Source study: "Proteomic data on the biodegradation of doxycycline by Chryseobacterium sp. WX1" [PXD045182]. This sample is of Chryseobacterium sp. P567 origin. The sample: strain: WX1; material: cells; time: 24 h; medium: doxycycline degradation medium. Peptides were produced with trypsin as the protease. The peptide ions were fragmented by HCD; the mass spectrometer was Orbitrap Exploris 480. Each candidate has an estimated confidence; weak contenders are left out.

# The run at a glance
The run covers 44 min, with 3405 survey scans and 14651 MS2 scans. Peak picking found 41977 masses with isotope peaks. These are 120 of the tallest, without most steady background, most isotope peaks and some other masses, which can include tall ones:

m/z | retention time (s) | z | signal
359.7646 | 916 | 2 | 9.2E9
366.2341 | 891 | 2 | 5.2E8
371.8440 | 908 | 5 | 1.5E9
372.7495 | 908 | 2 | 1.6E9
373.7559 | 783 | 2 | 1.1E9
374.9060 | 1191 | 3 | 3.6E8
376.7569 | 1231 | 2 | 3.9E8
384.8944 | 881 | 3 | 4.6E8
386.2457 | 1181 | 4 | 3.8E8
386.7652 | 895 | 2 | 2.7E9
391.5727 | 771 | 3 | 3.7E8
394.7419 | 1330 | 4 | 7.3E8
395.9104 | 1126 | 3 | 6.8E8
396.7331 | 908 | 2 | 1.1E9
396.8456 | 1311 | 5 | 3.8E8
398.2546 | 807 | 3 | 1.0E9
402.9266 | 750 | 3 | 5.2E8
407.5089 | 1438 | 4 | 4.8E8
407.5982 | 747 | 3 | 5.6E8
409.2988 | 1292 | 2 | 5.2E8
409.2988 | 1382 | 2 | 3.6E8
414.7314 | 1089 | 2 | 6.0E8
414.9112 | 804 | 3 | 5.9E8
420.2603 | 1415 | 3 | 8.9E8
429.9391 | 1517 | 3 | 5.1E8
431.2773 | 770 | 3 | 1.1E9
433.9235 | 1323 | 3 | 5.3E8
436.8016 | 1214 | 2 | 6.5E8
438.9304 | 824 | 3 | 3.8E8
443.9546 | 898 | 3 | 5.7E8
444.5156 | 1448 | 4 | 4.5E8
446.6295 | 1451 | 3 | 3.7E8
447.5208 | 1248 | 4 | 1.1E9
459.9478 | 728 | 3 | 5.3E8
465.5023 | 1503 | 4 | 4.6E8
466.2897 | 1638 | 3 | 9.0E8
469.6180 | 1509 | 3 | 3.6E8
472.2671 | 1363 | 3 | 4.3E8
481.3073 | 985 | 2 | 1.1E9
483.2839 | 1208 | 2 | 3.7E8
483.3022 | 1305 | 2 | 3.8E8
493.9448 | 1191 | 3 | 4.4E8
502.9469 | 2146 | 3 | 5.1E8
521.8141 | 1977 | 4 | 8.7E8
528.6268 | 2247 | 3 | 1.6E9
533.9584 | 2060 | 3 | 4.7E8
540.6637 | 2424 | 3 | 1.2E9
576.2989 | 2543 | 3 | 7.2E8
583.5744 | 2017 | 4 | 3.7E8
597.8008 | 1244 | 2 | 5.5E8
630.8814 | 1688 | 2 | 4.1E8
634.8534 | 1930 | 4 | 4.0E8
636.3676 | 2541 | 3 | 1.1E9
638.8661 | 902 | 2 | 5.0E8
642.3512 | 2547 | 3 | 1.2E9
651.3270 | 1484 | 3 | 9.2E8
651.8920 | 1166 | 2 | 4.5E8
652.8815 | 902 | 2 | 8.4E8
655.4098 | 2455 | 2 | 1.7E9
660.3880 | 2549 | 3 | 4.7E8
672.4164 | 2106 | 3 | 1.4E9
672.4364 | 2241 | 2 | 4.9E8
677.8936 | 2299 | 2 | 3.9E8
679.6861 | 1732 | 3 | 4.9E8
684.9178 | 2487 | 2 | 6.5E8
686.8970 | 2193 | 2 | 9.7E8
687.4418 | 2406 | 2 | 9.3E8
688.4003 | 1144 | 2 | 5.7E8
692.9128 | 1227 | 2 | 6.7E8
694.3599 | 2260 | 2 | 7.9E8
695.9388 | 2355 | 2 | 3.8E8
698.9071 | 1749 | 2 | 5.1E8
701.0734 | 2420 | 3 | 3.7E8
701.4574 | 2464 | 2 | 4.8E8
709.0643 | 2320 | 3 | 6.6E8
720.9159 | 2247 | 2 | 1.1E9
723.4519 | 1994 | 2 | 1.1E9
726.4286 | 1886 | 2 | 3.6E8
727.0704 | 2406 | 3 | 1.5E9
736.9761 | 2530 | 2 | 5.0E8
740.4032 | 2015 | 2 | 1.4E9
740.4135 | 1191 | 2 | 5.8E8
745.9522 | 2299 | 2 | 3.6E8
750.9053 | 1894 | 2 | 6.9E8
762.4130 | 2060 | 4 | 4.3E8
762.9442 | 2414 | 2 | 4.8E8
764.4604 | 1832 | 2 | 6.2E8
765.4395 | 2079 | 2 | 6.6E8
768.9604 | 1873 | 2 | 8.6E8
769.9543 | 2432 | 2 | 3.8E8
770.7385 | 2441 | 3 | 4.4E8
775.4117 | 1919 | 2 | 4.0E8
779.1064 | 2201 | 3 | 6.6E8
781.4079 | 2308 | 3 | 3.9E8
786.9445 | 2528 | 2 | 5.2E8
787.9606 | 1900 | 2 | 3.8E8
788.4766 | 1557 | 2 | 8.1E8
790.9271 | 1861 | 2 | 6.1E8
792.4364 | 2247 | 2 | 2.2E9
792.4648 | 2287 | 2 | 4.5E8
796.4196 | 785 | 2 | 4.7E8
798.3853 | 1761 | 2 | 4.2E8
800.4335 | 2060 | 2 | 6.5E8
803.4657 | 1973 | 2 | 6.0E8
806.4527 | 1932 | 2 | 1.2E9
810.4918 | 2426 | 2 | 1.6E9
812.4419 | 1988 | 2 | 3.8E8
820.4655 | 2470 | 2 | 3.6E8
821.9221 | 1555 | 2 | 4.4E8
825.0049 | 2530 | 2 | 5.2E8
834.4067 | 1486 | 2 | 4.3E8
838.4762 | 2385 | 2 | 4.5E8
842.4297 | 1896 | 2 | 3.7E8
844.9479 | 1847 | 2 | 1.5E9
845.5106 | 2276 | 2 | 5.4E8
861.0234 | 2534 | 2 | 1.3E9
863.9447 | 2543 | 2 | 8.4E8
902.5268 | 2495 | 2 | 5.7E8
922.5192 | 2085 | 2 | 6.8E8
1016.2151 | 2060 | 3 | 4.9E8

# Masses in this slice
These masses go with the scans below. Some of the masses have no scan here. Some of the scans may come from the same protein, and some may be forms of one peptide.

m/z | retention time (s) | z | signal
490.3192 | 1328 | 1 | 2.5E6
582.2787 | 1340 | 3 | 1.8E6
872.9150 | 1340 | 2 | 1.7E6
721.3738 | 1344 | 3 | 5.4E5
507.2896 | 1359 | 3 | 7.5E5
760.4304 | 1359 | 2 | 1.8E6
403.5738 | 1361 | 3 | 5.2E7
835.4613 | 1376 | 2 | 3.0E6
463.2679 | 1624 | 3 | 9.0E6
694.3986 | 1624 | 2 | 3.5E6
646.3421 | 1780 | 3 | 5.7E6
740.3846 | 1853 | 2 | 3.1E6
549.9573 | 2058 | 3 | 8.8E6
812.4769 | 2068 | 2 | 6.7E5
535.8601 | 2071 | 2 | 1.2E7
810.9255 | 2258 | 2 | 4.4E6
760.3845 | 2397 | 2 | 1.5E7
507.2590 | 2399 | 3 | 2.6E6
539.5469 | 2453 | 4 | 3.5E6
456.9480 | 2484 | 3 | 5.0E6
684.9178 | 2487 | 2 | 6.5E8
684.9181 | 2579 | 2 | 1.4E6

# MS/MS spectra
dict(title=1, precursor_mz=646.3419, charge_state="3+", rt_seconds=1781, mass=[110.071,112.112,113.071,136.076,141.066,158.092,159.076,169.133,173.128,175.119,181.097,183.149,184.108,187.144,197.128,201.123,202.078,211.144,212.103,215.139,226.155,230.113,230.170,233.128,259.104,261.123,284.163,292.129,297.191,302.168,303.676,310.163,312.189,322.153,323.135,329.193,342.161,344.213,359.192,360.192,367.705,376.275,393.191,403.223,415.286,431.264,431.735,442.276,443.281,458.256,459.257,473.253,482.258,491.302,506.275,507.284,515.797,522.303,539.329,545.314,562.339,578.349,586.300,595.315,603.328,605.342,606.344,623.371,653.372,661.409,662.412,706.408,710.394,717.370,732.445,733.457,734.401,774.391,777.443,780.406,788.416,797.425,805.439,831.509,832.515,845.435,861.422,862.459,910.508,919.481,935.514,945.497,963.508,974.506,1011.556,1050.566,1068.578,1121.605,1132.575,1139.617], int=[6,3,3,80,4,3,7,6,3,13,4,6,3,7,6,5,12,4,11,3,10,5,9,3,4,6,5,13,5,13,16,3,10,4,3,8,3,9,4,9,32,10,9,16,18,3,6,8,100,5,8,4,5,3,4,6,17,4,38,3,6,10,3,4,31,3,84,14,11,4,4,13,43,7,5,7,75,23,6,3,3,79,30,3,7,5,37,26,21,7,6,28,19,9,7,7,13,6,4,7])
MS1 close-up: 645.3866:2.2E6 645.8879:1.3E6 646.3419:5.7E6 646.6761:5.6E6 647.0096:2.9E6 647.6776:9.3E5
What each peak is: {"443.281": "b3", "606.344": "b4", "136.076": "Imm-Y", "797.425": "y8-CH4SO", "734.401": "b5", "710.394": "y7-CH4SO", "539.329": "y5-CH4SO", "861.422": "y8", "603.328": "y5", "805.439": "b6", "945.497": "b8-H2O", "862.459": "b7", "774.391": "y7", "910.508": "y9-CH4SO", "963.508": "b8", "415.286": "a3", "302.168": "y5²⁺", "292.129": "int(YQ)", "706.408": "a5", "1068.578": "y11-CH4SO", "175.119": "y1", "212.103": "int(NP)", "653.372": "y6-CH4SO", "578.349": "a4", "230.170": "intact tag", "393.191": "y3", "344.213": "b2", "974.506": "y9", "442.276": "y4-CH4SO", "329.193": "y3-CH4SO", "1011.556": "y10-CH4SO", "1139.617": "y12-CH4SO", "159.076": "int(GT)", "717.370": "y6", "187.144": "int(TL-CO)", "935.514": "a8", "183.149": "int(PL-CO)", "197.128": "int(TL-H2O)", "777.443": "a6", "230.113": "int(AGT)", "201.123": "int(LS)", "845.435": "b7-NH3", "359.192": "y6²⁺", "141.066": "int(GT-H2O)", "1132.575": "y11", "259.104": "int(SGN)", "211.144": "int(PL)", "322.153": "y2", "506.275": "y4", "215.139": "int(TL)", "173.128": "int(LS-CO)", "184.108": "int(NP-CO)", "586.300": "y5-NH3", "788.416": "b6-NH3", "158.092": "y1-NH3"}
Match: [TMT6plex]-GGVYQAGTLSGNPLAM[Oxidation]R
ID confidence: 99%
Source protein: Glutamate-1-semialdehyde 2,1-aminomutase (hemL, A0ABM8K4W0, Chryseobacterium gambrini)

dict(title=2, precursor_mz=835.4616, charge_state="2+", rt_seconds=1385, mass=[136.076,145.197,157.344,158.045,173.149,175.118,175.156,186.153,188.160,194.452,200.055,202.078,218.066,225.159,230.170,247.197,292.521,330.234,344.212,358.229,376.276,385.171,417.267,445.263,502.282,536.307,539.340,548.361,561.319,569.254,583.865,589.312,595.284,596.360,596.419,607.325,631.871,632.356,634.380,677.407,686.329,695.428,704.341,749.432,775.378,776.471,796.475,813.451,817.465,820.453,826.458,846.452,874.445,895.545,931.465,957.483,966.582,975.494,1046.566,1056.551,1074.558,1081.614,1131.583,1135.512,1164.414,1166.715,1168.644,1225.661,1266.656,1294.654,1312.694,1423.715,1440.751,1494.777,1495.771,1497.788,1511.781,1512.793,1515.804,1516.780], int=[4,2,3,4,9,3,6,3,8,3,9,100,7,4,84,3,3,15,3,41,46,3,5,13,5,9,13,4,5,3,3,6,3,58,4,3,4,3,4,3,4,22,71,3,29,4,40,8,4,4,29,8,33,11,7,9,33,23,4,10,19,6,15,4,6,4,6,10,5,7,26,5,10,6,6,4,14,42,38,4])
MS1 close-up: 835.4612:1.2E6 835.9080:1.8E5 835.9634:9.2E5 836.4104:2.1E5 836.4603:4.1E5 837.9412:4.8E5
What each peak is: {"230.170": "intact tag", "704.341": "b5", "596.360": "y3", "376.276": "y1", "358.229": "b1", "796.475": "y5", "966.582": "y7", "874.445": "b7", "826.458": "precursor-H2O²⁺", "775.378": "b6", "1312.694": "y11", "975.494": "b8", "695.428": "y4", "1074.558": "b9", "1131.583": "b10", "330.234": "a1", "445.263": "b2", "539.340": "y2", "895.545": "y6", "1225.661": "y10", "1056.551": "b9-H2O", "957.483": "b8-H2O", "846.452": "a7", "1294.654": "b11", "1081.614": "y8", "589.312": "b4", "1168.644": "y9", "561.319": "a4", "1266.656": "a11", "502.282": "b3", "417.267": "a2", "1046.566": "a9", "686.329": "b5-H2O", "136.076": "Imm-Y"}
Match: [TMT6plex]-QSGSDAVTVGYK[TMT6plex]
ID confidence: 99%
Source protein: Uncharacterized protein (EU348_12900, A0A411DNS8, Chryseobacterium indologenes)

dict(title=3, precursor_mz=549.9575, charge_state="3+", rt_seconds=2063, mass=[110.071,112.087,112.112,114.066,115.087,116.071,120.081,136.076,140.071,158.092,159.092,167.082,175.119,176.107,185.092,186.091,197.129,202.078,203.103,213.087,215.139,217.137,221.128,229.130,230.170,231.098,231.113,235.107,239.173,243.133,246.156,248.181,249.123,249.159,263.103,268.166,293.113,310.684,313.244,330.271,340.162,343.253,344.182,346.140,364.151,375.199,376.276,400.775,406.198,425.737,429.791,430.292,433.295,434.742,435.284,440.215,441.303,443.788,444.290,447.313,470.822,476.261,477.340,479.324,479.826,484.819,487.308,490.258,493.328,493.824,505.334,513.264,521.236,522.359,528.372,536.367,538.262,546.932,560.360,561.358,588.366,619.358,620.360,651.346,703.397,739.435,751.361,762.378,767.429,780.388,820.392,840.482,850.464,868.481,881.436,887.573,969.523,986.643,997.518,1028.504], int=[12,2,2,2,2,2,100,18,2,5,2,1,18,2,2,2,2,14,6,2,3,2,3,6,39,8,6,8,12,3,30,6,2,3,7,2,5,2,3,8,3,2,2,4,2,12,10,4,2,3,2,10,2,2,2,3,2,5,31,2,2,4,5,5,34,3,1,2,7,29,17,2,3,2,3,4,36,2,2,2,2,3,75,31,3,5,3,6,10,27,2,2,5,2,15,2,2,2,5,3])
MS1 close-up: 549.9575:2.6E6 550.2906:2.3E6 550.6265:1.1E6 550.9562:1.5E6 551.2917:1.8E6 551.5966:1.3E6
What each peak is: {"120.081": "Imm-F", "620.360": "b3", "230.170": "intact tag", "538.262": "y4", "651.346": "y5", "246.156": "y2", "780.388": "y6", "136.076": "Imm-Y", "175.119": "y1", "505.334": "b2", "881.436": "y7", "375.199": "y3", "767.429": "b4", "235.107": "int(FD-CO)", "330.271": "a1", "231.098": "int(TE)", "263.103": "int(FD)", "762.378": "y6-H2O", "231.113": "int(FT-H2O)", "203.103": "int(TE-CO)", "229.130": "y2-NH3", "477.340": "a2", "739.435": "a4", "158.092": "y1-NH3", "997.518": "b6", "293.113": "int(YE)", "850.464": "b5-H2O", "346.140": "int(DFT-H2O)", "215.139": "int(EL-CO)", "1028.504": "y8", "221.128": "int(FT-CO)", "425.737": "b5-H2O²⁺", "243.133": "int(EL)", "521.236": "y4-NH3", "213.087": "int(TE-H2O)", "868.481": "b5", "249.123": "int(FT)", "112.087": "Imm-R-NH3", "490.258": "b6-H2O²⁺", "434.742": "b5²⁺", "406.198": "int(ELY)", "344.182": "int(TEL)", "969.523": "a6", "364.151": "int(DFT)", "840.482": "a5", "310.684": "b3²⁺"}
Match: K[TMT6plex]FDFTELYEAR
ID confidence: 98%
Source protein: Band 7 family protein (AOB46_13945, A0A0N0IVG0, Chryseobacterium indologenes)

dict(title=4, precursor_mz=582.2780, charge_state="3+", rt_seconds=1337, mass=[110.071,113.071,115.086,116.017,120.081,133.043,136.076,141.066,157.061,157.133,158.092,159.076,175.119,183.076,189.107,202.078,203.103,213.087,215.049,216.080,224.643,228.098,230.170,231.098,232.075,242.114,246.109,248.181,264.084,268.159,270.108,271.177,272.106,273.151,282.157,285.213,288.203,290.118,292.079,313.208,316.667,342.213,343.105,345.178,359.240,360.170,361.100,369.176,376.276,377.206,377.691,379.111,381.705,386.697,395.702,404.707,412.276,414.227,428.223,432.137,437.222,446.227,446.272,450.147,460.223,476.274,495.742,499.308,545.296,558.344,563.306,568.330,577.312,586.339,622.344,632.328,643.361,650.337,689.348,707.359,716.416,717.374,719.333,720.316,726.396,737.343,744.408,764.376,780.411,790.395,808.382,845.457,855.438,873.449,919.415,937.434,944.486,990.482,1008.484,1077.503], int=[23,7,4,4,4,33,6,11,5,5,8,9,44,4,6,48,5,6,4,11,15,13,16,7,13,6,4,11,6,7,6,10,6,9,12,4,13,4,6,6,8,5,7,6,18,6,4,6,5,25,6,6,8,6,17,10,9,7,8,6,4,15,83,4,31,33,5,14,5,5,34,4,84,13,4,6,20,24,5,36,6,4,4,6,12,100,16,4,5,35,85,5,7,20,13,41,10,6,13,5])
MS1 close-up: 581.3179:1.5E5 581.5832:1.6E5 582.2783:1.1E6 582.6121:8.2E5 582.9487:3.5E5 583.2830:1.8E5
What each peak is: {"737.343": "y6", "808.382": "y7", "577.312": "y5", "446.272": "y4", "175.119": "y1", "707.359": "b5", "790.395": "b6-H2O", "563.306": "b3", "133.043": "Imm-C(cam)", "476.274": "b2", "377.206": "b1", "650.337": "b4", "873.449": "b7-CH4SO", "643.361": "b5-CH4SO", "359.240": "y3", "230.170": "intact tag", "744.408": "b6-CH4SO", "499.308": "b3-CH4SO", "586.339": "b4-CH4SO", "919.415": "y8-H2O", "228.098": "int(SGT-H2O)", "288.203": "y2", "232.075": "int(AC[Carbamidomethyl])", "1008.484": "b8", "141.066": "int(GT-H2O)", "271.177": "y2-NH3", "944.486": "b8-CH4SO", "412.276": "b2-CH4SO", "159.076": "int(GT)", "158.092": "y1-NH3", "231.098": "int(TE)", "720.316": "y6-NH3", "990.482": "b8-H2O", "369.176": "y6²⁺", "213.087": "int(TE-H2O)", "632.328": "b4-H2O", "360.170": "y6-H2O²⁺", "292.079": "int(C[Carbamidomethyl]M)", "379.111": "int(C[Carbamidomethyl]MS)", "264.084": "int(C[Carbamidomethyl]M-CO)", "272.106": "int(MSA-H2O)", "342.213": "y3-NH3", "545.296": "b3-H2O", "689.348": "b5-H2O", "203.103": "int(TE-CO)", "450.147": "int(AC[Carbamidomethyl]MS)", "246.109": "int(SGT)", "361.100": "int(C[Carbamidomethyl]MS-H2O)", "622.344": "a4", "290.118": "int(MSA)", "719.333": "y6-H2O"}
Match: [TMT6plex]-M[Oxidation]VSSGTEAC[Carbamidomethyl]MSAIR
ID confidence: 99%
Source protein: Glutamate-1-semialdehyde 2,1-aminomutase (hemL, A0ABM8K4W0, Chryseobacterium gambrini)

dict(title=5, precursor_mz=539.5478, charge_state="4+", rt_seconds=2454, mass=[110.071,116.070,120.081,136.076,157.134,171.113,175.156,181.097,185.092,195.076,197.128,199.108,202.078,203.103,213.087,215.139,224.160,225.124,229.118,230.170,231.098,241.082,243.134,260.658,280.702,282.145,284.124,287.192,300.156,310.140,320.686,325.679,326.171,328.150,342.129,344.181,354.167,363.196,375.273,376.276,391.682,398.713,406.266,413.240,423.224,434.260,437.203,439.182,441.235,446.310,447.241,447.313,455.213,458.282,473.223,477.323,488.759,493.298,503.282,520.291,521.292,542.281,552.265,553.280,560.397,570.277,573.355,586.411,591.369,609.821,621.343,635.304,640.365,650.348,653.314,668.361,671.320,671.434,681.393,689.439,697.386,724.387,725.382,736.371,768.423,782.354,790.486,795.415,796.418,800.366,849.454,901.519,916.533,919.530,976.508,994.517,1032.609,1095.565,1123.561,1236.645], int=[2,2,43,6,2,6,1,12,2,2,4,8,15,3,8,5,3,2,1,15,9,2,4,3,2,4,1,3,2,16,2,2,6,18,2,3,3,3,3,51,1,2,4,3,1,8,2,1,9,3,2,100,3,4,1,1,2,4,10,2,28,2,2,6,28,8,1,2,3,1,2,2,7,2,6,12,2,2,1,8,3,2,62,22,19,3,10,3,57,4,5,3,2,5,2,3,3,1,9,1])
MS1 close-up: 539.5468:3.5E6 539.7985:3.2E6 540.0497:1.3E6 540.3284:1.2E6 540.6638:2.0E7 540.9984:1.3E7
What each peak is: {"447.313": "y2", "725.382": "b5", "796.418": "b6", "376.276": "y1", "120.081": "Imm-F", "560.397": "y3", "521.292": "b3", "768.423": "a6", "328.150": "int(PTE)", "310.140": "int(PTE-H2O)", "230.170": "intact tag", "181.097": "int(PT-H2O)", "668.361": "b4", "790.486": "y5", "503.282": "b3-H2O", "1123.561": "b9", "441.235": "int(PTEL)", "231.098": "int(TE)", "689.439": "y4", "199.108": "int(PT)", "434.260": "b2", "570.277": "int(PTELE)", "213.087": "int(TE-H2O)", "640.365": "a4", "171.113": "int(PT-CO)", "326.171": "int(TEL-H2O)", "919.530": "y6", "215.139": "int(EL-CO)", "243.134": "int(EL)", "493.298": "a3", "406.266": "a2", "203.103": "int(TE-CO)", "697.386": "a5", "344.181": "int(TEL)", "287.192": "b1", "994.517": "b8", "224.160": "y2²⁺", "1032.609": "y7", "901.519": "y6-H2O", "225.124": "int(EL-H2O)", "976.508": "b8-H2O", "650.348": "b4-H2O", "671.320": "int(PTELET)", "671.434": "y4-H2O", "280.702": "y3²⁺", "473.223": "int(TELE)", "1236.645": "b10", "1095.565": "a9"}
Match: [TMT6plex]-GFSFGAPTELETEIAK[TMT6plex]
ID confidence: 99%
Source protein: Glutamate-1-semialdehyde 2,1-aminomutase (hemL, A0ABM8K4W0, Chryseobacterium gambrini)

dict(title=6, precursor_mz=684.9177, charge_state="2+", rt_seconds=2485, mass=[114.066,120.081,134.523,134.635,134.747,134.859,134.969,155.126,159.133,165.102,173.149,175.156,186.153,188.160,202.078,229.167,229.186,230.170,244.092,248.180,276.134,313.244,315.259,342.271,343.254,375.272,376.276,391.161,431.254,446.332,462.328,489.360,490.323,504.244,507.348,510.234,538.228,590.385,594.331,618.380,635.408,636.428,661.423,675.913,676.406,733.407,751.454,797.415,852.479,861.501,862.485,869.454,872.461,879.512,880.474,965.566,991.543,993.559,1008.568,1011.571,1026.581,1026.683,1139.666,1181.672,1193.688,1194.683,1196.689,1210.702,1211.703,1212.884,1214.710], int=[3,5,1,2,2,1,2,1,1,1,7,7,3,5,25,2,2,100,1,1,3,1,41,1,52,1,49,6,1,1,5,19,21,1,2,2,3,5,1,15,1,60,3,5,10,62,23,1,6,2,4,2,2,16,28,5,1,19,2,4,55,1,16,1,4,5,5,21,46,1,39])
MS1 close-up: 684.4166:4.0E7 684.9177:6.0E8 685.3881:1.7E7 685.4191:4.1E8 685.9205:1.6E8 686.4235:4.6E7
What each peak is: {"230.170": "intact tag", "733.407": "b4", "636.428": "y3", "1026.581": "y6", "343.254": "b1", "376.276": "y1", "315.259": "a1", "880.474": "b5", "751.454": "y4", "490.323": "b2", "489.360": "y2", "993.559": "b6", "879.512": "y5", "618.380": "b3", "676.406": "precursor-NH3²⁺", "391.161": "int(FQD)", "852.479": "a5", "965.566": "a6", "590.385": "a3", "462.328": "a2", "120.081": "Imm-F", "675.913": "precursor-H2O²⁺", "862.485": "y5-NH3", "276.134": "int(FQ)", "538.228": "int(FQDF)", "861.501": "y5-H2O", "1008.568": "y6-H2O", "244.092": "int(QD)", "504.244": "int(QDFI)", "431.254": "y5-H2O²⁺"}
Match: [TMT6plex]-IFQDFIK[TMT6plex]
ID confidence: 99%
Source protein: Beta sliding clamp (dnaN, A0A1Z3W2L5, Chryseobacterium indologenes)

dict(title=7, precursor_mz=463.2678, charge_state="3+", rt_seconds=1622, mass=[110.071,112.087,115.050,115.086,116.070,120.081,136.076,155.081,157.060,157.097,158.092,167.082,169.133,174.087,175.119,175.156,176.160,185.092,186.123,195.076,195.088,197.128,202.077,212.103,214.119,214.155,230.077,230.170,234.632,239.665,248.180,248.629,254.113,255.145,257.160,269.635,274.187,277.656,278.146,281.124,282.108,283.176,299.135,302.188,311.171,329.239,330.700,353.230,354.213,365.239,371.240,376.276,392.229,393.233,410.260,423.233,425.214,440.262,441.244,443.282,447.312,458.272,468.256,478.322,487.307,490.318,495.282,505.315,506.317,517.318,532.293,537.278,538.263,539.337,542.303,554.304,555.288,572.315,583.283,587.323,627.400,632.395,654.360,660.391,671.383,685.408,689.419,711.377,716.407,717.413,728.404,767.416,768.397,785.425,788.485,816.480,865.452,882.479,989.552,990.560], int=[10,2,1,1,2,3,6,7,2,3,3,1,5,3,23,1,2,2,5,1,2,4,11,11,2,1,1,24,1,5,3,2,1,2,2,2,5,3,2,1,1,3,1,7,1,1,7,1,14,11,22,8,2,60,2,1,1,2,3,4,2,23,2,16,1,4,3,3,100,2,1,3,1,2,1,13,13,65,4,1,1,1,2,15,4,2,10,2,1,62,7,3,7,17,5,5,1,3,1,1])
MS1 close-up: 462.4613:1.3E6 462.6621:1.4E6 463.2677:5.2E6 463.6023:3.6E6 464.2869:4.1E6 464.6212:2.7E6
What each peak is: {"506.317": "b2", "572.315": "y5", "717.413": "b5", "393.233": "b1", "230.170": "intact tag", "458.272": "y4", "175.119": "y1", "371.240": "y3", "785.425": "y8", "478.322": "a2", "660.391": "b4", "354.213": "y3-NH3", "554.304": "y5-H2O", "555.288": "y5-NH3", "365.239": "a1", "212.103": "int(PGG)", "689.419": "a5", "728.404": "y7", "155.081": "int(PG)", "768.397": "y8-NH3", "136.076": "Imm-Y", "816.480": "b6", "186.123": "y3²⁺", "788.485": "a6", "274.187": "y2", "169.133": "int(PV-CO)", "197.128": "int(PV)", "671.383": "y6", "441.244": "y4-NH3", "767.416": "y8-H2O", "882.479": "y9", "158.092": "y1-NH3", "157.097": "int(GV)", "277.656": "y5-H2O²⁺", "257.160": "y2-NH3", "711.377": "y7-NH3", "440.262": "y4-H2O", "214.119": "int(VN)", "112.087": "Imm-R-NH3", "185.092": "int(SP)", "654.360": "y6-NH3", "278.146": "y5-NH3²⁺", "167.082": "int(SP-H2O)", "299.135": "int(NSP)", "865.452": "y9-NH3", "353.230": "y3-H2O", "425.214": "int(PGGVN)", "311.171": "int(PGGV)", "281.124": "int(NSP-H2O)", "632.395": "a4", "115.050": "int(GG)"}
Match: [TMT6plex]-YIPGGVNSPVR
ID confidence: 99%
Source protein: Glutamate-1-semialdehyde 2,1-aminomutase (hemL, A0ABM8K4W0, Chryseobacterium gambrini)

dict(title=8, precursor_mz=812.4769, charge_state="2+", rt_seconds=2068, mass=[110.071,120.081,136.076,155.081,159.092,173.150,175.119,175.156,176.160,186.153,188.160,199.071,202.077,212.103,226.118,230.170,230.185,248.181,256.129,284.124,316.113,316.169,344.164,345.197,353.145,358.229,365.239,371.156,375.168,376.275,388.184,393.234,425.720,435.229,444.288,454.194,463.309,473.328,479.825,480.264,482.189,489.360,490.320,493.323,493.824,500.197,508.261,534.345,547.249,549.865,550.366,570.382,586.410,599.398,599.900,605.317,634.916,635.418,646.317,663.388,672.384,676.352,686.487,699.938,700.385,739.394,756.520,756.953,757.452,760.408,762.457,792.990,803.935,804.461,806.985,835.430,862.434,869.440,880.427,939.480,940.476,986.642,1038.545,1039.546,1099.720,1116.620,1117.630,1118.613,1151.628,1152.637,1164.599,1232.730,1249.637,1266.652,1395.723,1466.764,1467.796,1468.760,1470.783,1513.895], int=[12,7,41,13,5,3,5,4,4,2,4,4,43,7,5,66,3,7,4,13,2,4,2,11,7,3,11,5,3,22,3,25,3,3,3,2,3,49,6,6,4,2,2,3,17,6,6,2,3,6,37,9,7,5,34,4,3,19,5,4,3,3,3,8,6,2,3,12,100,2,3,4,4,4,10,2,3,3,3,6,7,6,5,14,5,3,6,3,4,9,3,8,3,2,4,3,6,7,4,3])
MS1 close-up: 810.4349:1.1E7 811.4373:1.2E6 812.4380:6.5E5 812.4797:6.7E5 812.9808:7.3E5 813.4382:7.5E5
What each peak is: {"230.170": "intact tag", "473.328": "y2", "136.076": "Imm-Y", "393.234": "b1", "376.275": "y1", "365.239": "a1", "586.410": "y3", "939.480": "b6", "1038.545": "b7", "1151.628": "b8", "756.520": "y5"}
Match: [TMT6plex]-YPNYTAVIPK[TMT6plex]
ID confidence: 99%
Source protein: Beta sliding clamp (dnaN, A0A1Z3W2L5, Chryseobacterium indologenes)

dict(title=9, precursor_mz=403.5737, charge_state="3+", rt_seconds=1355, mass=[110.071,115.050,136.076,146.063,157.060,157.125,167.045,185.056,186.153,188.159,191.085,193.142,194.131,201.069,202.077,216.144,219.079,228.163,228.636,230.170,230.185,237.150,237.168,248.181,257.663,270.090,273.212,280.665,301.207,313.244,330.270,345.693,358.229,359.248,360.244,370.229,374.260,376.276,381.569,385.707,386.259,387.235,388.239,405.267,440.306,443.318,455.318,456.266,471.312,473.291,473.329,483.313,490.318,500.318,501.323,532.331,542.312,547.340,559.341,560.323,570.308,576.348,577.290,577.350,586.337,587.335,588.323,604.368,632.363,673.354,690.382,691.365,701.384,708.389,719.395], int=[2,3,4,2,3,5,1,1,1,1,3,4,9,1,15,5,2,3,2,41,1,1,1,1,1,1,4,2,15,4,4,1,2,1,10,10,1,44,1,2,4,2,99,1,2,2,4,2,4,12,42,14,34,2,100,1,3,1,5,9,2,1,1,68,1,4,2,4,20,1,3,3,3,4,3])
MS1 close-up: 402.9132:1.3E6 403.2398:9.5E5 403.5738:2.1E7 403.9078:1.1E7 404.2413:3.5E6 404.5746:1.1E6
What each peak is: {"501.323": "b3", "388.239": "b2", "577.350": "y3", "376.276": "y1", "473.329": "a3", "230.170": "intact tag", "490.318": "y2", "632.363": "b4", "301.207": "b1", "483.313": "b3-H2O", "473.291": "y2-NH3", "370.229": "b2-H2O", "360.244": "a2", "560.323": "y3-NH3", "559.341": "y3-H2O", "604.368": "a4", "708.389": "y4", "273.212": "a1", "690.382": "y4-H2O", "719.395": "b5", "701.384": "b5-H2O", "191.085": "int(MS-CO)", "691.365": "y4-NH3", "280.665": "y3-NH3²⁺", "219.079": "int(MS)", "359.248": "y1-NH3", "237.150": "y2-NH3²⁺", "345.693": "y4-H2O²⁺", "201.069": "int(MS-H2O)"}
Match: [TMT6plex]-ASIMSNK[TMT6plex]
ID confidence: 99%
Source protein: Beta sliding clamp (dnaN, A0A1Z3W2L5, Chryseobacterium indologenes)

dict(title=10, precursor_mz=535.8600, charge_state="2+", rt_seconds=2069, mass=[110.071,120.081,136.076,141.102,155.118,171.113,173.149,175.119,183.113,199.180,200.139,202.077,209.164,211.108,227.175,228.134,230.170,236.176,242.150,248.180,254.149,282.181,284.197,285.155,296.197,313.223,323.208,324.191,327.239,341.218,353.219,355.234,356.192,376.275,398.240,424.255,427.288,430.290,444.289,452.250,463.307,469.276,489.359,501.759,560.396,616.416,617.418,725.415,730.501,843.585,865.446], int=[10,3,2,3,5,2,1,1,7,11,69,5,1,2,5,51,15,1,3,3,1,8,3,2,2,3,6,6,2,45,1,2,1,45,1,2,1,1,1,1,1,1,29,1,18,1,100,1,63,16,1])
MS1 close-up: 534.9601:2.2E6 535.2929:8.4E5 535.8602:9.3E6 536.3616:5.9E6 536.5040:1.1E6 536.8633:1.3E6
What each peak is: {"617.418": "y4", "200.139": "a2", "730.501": "y5", "228.134": "b2", "341.218": "b3", "376.275": "y1", "489.359": "y2", "560.396": "y3", "843.585": "y6", "230.170": "intact tag", "199.180": "int(LL-CO)", "323.208": "b3-H2O", "324.191": "b3-NH3", "227.175": "int(LL)", "313.223": "a3", "242.150": "int(LGA)", "284.197": "int(LLG)", "211.108": "b2-NH3", "171.113": "int(LG)", "355.234": "int(LLGA)"}
Match: NLLLGAIK[TMT6plex]
ID confidence: 99%
Source protein: Beta sliding clamp (dnaN, A0A1Z3W2L5, Chryseobacterium indologenes)

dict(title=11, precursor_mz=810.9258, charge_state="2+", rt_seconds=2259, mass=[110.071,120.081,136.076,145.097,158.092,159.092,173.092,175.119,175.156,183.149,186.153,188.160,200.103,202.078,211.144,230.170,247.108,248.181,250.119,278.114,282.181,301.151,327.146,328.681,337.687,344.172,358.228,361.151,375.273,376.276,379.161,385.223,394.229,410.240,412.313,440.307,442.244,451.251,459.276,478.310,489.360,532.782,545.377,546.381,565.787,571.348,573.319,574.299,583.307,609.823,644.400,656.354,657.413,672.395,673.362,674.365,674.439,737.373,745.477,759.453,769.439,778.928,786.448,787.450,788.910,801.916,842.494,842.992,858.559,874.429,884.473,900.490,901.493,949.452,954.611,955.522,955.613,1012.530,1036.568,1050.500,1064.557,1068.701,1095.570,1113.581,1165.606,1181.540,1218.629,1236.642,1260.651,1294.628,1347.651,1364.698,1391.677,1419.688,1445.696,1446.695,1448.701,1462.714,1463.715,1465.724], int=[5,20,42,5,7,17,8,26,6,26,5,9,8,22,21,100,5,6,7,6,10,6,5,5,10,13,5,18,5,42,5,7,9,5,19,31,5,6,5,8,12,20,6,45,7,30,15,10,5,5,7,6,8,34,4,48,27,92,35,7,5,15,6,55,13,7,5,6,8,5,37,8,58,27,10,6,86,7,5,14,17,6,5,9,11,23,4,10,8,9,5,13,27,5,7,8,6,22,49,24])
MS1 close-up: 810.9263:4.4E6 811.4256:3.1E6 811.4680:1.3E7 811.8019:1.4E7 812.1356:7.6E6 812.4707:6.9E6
What each peak is: {"230.170": "intact tag", "737.373": "y6", "884.473": "b6", "672.395": "b4", "440.307": "b2", "571.348": "b3", "949.452": "y8", "175.119": "y1", "1181.540": "y10", "120.081": "Imm-F", "412.313": "a2", "159.092": "Imm-W", "1050.500": "y9", "344.172": "y2-NH3", "1294.628": "y11", "1113.581": "b9", "1260.651": "b10", "644.400": "a4", "1012.530": "b8", "158.092": "y1-NH3", "801.916": "precursor-H2O²⁺", "1095.570": "b9-H2O"}
Match: [TMT6plex]-PIMTPDAGTFWR
ID confidence: 99%
Source protein: Propionyl-CoA synthetase (prpE, A0A411DN80, Chryseobacterium indologenes)

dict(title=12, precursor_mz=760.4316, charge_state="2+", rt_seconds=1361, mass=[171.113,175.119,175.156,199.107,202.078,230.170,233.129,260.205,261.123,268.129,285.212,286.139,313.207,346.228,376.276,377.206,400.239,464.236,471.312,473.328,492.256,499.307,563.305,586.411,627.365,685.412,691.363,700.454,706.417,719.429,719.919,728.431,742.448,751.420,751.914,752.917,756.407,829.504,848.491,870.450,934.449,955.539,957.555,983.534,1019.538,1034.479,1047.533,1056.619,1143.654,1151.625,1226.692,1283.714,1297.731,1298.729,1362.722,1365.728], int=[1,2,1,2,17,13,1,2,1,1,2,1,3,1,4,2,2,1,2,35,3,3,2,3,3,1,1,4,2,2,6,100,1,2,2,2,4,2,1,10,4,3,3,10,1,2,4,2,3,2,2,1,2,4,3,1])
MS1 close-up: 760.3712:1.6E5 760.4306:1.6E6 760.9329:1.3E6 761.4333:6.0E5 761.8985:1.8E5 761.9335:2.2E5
What each peak is: {"728.431": "precursor-CH4SO²⁺", "473.328": "y2", "230.170": "intact tag", "983.534": "b7-CH4SO", "870.450": "b6-CH4SO", "934.449": "b6", "700.454": "y4", "756.407": "b5-CH4SO", "1047.533": "b7", "376.276": "y1", "627.365": "b4-CH4SO", "957.555": "y6", "586.411": "y3", "1143.654": "y8", "499.307": "b3-CH4SO", "1056.619": "y7", "377.206": "b1", "400.239": "b2-CH4SO", "751.914": "precursor-NH3²⁺", "829.504": "y5", "563.305": "b3", "751.420": "precursor-H2O²⁺", "464.236": "b2", "691.363": "b4", "1019.538": "a7"}
Match: [TMT6plex]-M[Oxidation]SVQENIPK[TMT6plex]
ID confidence: 99%
Source protein: Uncharacterized protein (EU348_12900, A0A411DNS8, Chryseobacterium indologenes)

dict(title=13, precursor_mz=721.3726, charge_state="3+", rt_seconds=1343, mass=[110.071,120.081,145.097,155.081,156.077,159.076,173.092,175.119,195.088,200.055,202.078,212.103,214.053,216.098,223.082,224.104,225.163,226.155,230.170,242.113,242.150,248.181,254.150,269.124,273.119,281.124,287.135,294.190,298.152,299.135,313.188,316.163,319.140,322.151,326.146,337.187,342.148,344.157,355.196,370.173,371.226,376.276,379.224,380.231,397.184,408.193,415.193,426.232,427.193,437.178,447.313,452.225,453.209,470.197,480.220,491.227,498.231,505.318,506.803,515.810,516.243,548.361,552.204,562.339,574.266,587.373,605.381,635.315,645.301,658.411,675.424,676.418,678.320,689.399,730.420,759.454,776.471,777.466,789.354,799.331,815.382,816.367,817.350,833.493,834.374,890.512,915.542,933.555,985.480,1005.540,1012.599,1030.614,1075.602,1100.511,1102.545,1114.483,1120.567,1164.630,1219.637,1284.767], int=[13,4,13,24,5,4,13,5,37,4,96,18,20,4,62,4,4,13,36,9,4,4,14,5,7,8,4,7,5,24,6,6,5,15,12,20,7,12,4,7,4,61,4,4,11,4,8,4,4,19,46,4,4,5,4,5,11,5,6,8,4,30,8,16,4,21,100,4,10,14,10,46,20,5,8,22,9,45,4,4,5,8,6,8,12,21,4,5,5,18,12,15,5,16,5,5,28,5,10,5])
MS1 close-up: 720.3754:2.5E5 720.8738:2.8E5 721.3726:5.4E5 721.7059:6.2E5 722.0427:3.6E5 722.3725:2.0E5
What each peak is: {"605.381": "y4", "376.276": "y1", "676.418": "y5", "447.313": "y2", "777.466": "y6", "230.170": "intact tag", "548.361": "y3", "299.135": "int(PNS)", "155.081": "int(PG)", "759.454": "y6-H2O", "587.373": "y4-H2O", "212.103": "int(NP)", "1030.614": "y9", "254.150": "int(PGV)", "658.411": "y5-H2O", "173.092": "int(AT)", "145.097": "int(AT-CO)", "1012.599": "y9-H2O", "834.374": "b10", "344.157": "b5", "326.146": "b5-H2O", "498.231": "b7-H2O", "397.184": "b6-H2O", "645.301": "b8-H2O", "242.113": "int(SPG)", "515.810": "y9²⁺", "415.193": "b6", "281.124": "int(PNS-H2O)", "816.367": "b10-H2O", "294.190": "y4-H2O²⁺", "273.119": "b4", "817.350": "b10-NH3", "506.803": "y9-H2O²⁺", "316.163": "a5", "1114.483": "b13-H2O", "269.124": "int(GNP)", "319.140": "int(FGN)", "933.555": "y8", "355.196": "int(PGVT)", "120.081": "Imm-F", "426.232": "int(PGVTA)", "159.076": "int(GT)", "453.209": "int(PNSPG)", "216.098": "b3", "224.104": "int(SPG-H2O)", "915.542": "y8-H2O", "516.243": "b7", "287.135": "int(SGAA)", "380.231": "y6-H2O²⁺"}
Match: AGSGAATFGNPNSPGVTAGTAK[TMT6plex]
ID confidence: 99%
Source protein: Glutamate-1-semialdehyde 2,1-aminomutase (hemL, A0ABM8K4W0, Chryseobacterium gambrini)

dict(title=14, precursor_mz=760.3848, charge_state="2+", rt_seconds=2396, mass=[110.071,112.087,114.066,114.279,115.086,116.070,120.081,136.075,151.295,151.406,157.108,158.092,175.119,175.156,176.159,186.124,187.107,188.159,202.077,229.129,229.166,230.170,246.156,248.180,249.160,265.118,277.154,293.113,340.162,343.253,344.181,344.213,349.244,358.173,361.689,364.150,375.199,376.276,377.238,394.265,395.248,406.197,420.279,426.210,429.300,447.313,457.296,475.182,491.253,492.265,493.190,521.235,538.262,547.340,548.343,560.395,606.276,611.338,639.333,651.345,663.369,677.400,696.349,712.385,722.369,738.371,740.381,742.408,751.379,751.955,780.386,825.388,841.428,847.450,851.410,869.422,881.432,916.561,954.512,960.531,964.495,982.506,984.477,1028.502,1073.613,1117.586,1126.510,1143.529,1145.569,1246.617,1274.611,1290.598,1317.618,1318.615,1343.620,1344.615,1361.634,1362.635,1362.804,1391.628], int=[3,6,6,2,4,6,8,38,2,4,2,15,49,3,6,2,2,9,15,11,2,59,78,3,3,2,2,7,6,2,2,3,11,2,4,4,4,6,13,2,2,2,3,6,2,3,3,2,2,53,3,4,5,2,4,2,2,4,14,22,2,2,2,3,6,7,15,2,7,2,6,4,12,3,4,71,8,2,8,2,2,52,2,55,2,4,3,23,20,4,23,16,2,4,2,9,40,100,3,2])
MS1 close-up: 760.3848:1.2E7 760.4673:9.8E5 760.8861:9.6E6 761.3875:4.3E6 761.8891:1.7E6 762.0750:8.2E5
Relative to scan 3, this peptide measures about 128.10 Da lighter. Recurring here: scan 3's y1, y2, y3, y4, y5, y6, y7 and y8. Shifted by that mass: that scan's b2 to 377.238 (b1 here), b3 to 492.265 (b2 here), b4 to 639.333 (b3 here), b5 to 740.381 (b4 here), b6 to 869.422 (b5 here).
What each peak is: {"246.156": "y2", "869.422": "b5", "230.170": "intact tag", "1028.502": "y8", "492.265": "b2", "982.506": "b6", "175.119": "y1", "136.075": "Imm-Y", "1143.529": "y9", "1274.611": "b8", "651.345": "y5", "1145.569": "b7", "740.381": "b4", "158.092": "y1-NH3", "639.333": "b3", "377.238": "b1", "841.428": "a5", "229.129": "y2-NH3", "349.244": "a1", "954.512": "a6", "881.432": "y7", "120.081": "Imm-F", "751.379": "precursor-H2O²⁺", "293.113": "int(YE)", "722.369": "b4-H2O", "780.386": "y6", "112.087": "Imm-R-NH3", "538.262": "y4", "851.410": "b5-H2O", "521.235": "y4-NH3", "611.338": "a3", "1246.617": "a8", "375.199": "y3", "364.150": "int(DFT)", "712.385": "a4", "249.160": "int(LY-CO)", "493.190": "int(DFTE)", "1126.510": "y9-NH3", "277.154": "int(LY)", "157.108": "y1-H2O", "265.118": "int(YE-CO)", "358.173": "y3-NH3", "406.197": "int(ELY)", "344.181": "int(TEL)", "964.495": "b6-H2O"}
Match: [TMT6plex]-FDFTELYEAR
ID confidence: 99%
Source protein: Band 7 family protein (AOB46_13945, A0A0N0IVG0, Chryseobacterium indologenes)

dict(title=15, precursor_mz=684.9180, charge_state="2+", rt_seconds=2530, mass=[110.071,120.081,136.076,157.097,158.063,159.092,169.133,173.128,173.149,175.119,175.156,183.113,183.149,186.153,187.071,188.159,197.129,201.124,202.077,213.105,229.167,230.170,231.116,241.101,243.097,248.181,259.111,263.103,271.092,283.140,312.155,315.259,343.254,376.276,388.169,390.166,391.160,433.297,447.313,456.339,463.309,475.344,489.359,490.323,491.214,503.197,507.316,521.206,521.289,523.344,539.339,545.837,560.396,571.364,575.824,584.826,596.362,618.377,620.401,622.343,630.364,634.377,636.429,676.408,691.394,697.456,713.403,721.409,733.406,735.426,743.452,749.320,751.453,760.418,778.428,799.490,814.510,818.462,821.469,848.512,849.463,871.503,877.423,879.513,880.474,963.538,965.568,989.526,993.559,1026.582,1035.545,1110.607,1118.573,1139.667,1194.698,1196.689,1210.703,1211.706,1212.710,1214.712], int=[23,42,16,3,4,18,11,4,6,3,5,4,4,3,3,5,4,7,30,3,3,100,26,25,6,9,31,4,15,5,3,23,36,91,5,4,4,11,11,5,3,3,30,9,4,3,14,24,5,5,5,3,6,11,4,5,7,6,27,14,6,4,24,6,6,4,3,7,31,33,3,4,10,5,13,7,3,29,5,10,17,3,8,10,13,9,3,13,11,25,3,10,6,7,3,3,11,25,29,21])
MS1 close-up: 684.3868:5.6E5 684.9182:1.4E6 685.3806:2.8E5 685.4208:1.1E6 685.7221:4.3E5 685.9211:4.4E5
Same precursor as scan 6. The peaks in common include that scan's b5, b6, y1, y2, y3, y4, y5 and y6.
What each peak is: {"230.170": "intact tag", "376.276": "y1", "120.081": "Imm-F", "343.254": "b1", "733.406": "b4", "489.359": "y2", "1026.582": "y6", "636.429": "y3", "315.259": "a1", "880.474": "b5", "993.559": "b6", "879.513": "y5", "751.453": "y4", "490.323": "b2", "676.408": "precursor-NH3²⁺", "618.377": "b3", "391.160": "int(FQD)", "965.568": "a6"}
Match: [TMT6plex]-IFQDFIK[TMT6plex]
ID confidence: 99%
Source protein: Beta sliding clamp (dnaN, A0A1Z3W2L5, Chryseobacterium indologenes)

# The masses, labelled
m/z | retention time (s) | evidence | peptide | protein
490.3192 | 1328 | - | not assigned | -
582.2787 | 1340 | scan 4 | [TMT6plex]-M[Oxidation]VSSGTEAC[Carbamidomethyl]MSAIR | hemL
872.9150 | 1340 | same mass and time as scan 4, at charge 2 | [TMT6plex]-M[Oxidation]VSSGTEAC[Carbamidomethyl]MSAIR | hemL
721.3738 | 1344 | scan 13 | AGSGAATFGNPNSPGVTAGTAK[TMT6plex] | hemL
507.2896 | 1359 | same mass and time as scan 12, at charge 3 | [TMT6plex]-M[Oxidation]SVQENIPK[TMT6plex] | Uncharacterized protein (A0A411DNS8)
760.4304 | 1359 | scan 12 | [TMT6plex]-M[Oxidation]SVQENIPK[TMT6plex] | Uncharacterized protein (A0A411DNS8)
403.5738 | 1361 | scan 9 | [TMT6plex]-ASIMSNK[TMT6plex] | dnaN
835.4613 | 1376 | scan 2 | [TMT6plex]-QSGSDAVTVGYK[TMT6plex] | Uncharacterized protein (A0A411DNS8)
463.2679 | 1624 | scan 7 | [TMT6plex]-YIPGGVNSPVR | hemL
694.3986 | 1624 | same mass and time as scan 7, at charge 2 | [TMT6plex]-YIPGGVNSPVR | hemL
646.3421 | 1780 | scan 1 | [TMT6plex]-GGVYQAGTLSGNPLAM[Oxidation]R | hemL
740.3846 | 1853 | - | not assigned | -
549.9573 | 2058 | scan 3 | K[TMT6plex]FDFTELYEAR | Band 7 family protein (A0A0N0IVG0)
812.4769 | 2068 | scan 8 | [TMT6plex]-YPNYTAVIPK[TMT6plex] | dnaN
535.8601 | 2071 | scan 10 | NLLLGAIK[TMT6plex] | dnaN
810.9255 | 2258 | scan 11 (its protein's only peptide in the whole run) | [TMT6plex]-PIMTPDAGTFWR | prpE (rests on one peptide)
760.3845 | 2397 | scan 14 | [TMT6plex]-FDFTELYEAR | Band 7 family protein (A0A0N0IVG0)
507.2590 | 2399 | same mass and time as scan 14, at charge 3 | [TMT6plex]-FDFTELYEAR | Band 7 family protein (A0A0N0IVG0)
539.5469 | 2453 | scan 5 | [TMT6plex]-GFSFGAPTELETEIAK[TMT6plex] | hemL
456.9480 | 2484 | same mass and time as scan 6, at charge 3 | [TMT6plex]-IFQDFIK[TMT6plex] | dnaN
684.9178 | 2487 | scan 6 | [TMT6plex]-IFQDFIK[TMT6plex] | dnaN
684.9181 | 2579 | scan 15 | [TMT6plex]-IFQDFIK[TMT6plex] | dnaN

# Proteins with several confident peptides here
- Scans 1, 4, 5, 7 and 13: 5 peptides of Glutamate-1-semialdehyde 2,1-aminomutase (hemL, A0ABM8K4W0, Chryseobacterium gambrini). These scans cover residues 16-26, 84-99, 113-126, 155-176 and 292-308 of its 427 residues.
- Scans 2 and 12: 2 peptides of Uncharacterized protein (EU348_12900, A0A411DNS8, Chryseobacterium indologenes). These scans cover residues 46-57 and 101-109 of its 158 residues.
- Scans 3 and 14: 2 peptides of Band 7 family protein (AOB46_13945, A0A0N0IVG0, Chryseobacterium indologenes). These scans cover residues 141-151 of its 673 residues.
- Scans 6, 8, 9, 10 and 15: 4 peptides of Beta sliding clamp (dnaN, A0A1Z3W2L5, Chryseobacterium indologenes). These scans cover residues 73-79, 245-254, 265-272 and 274-280 of its 376 residues.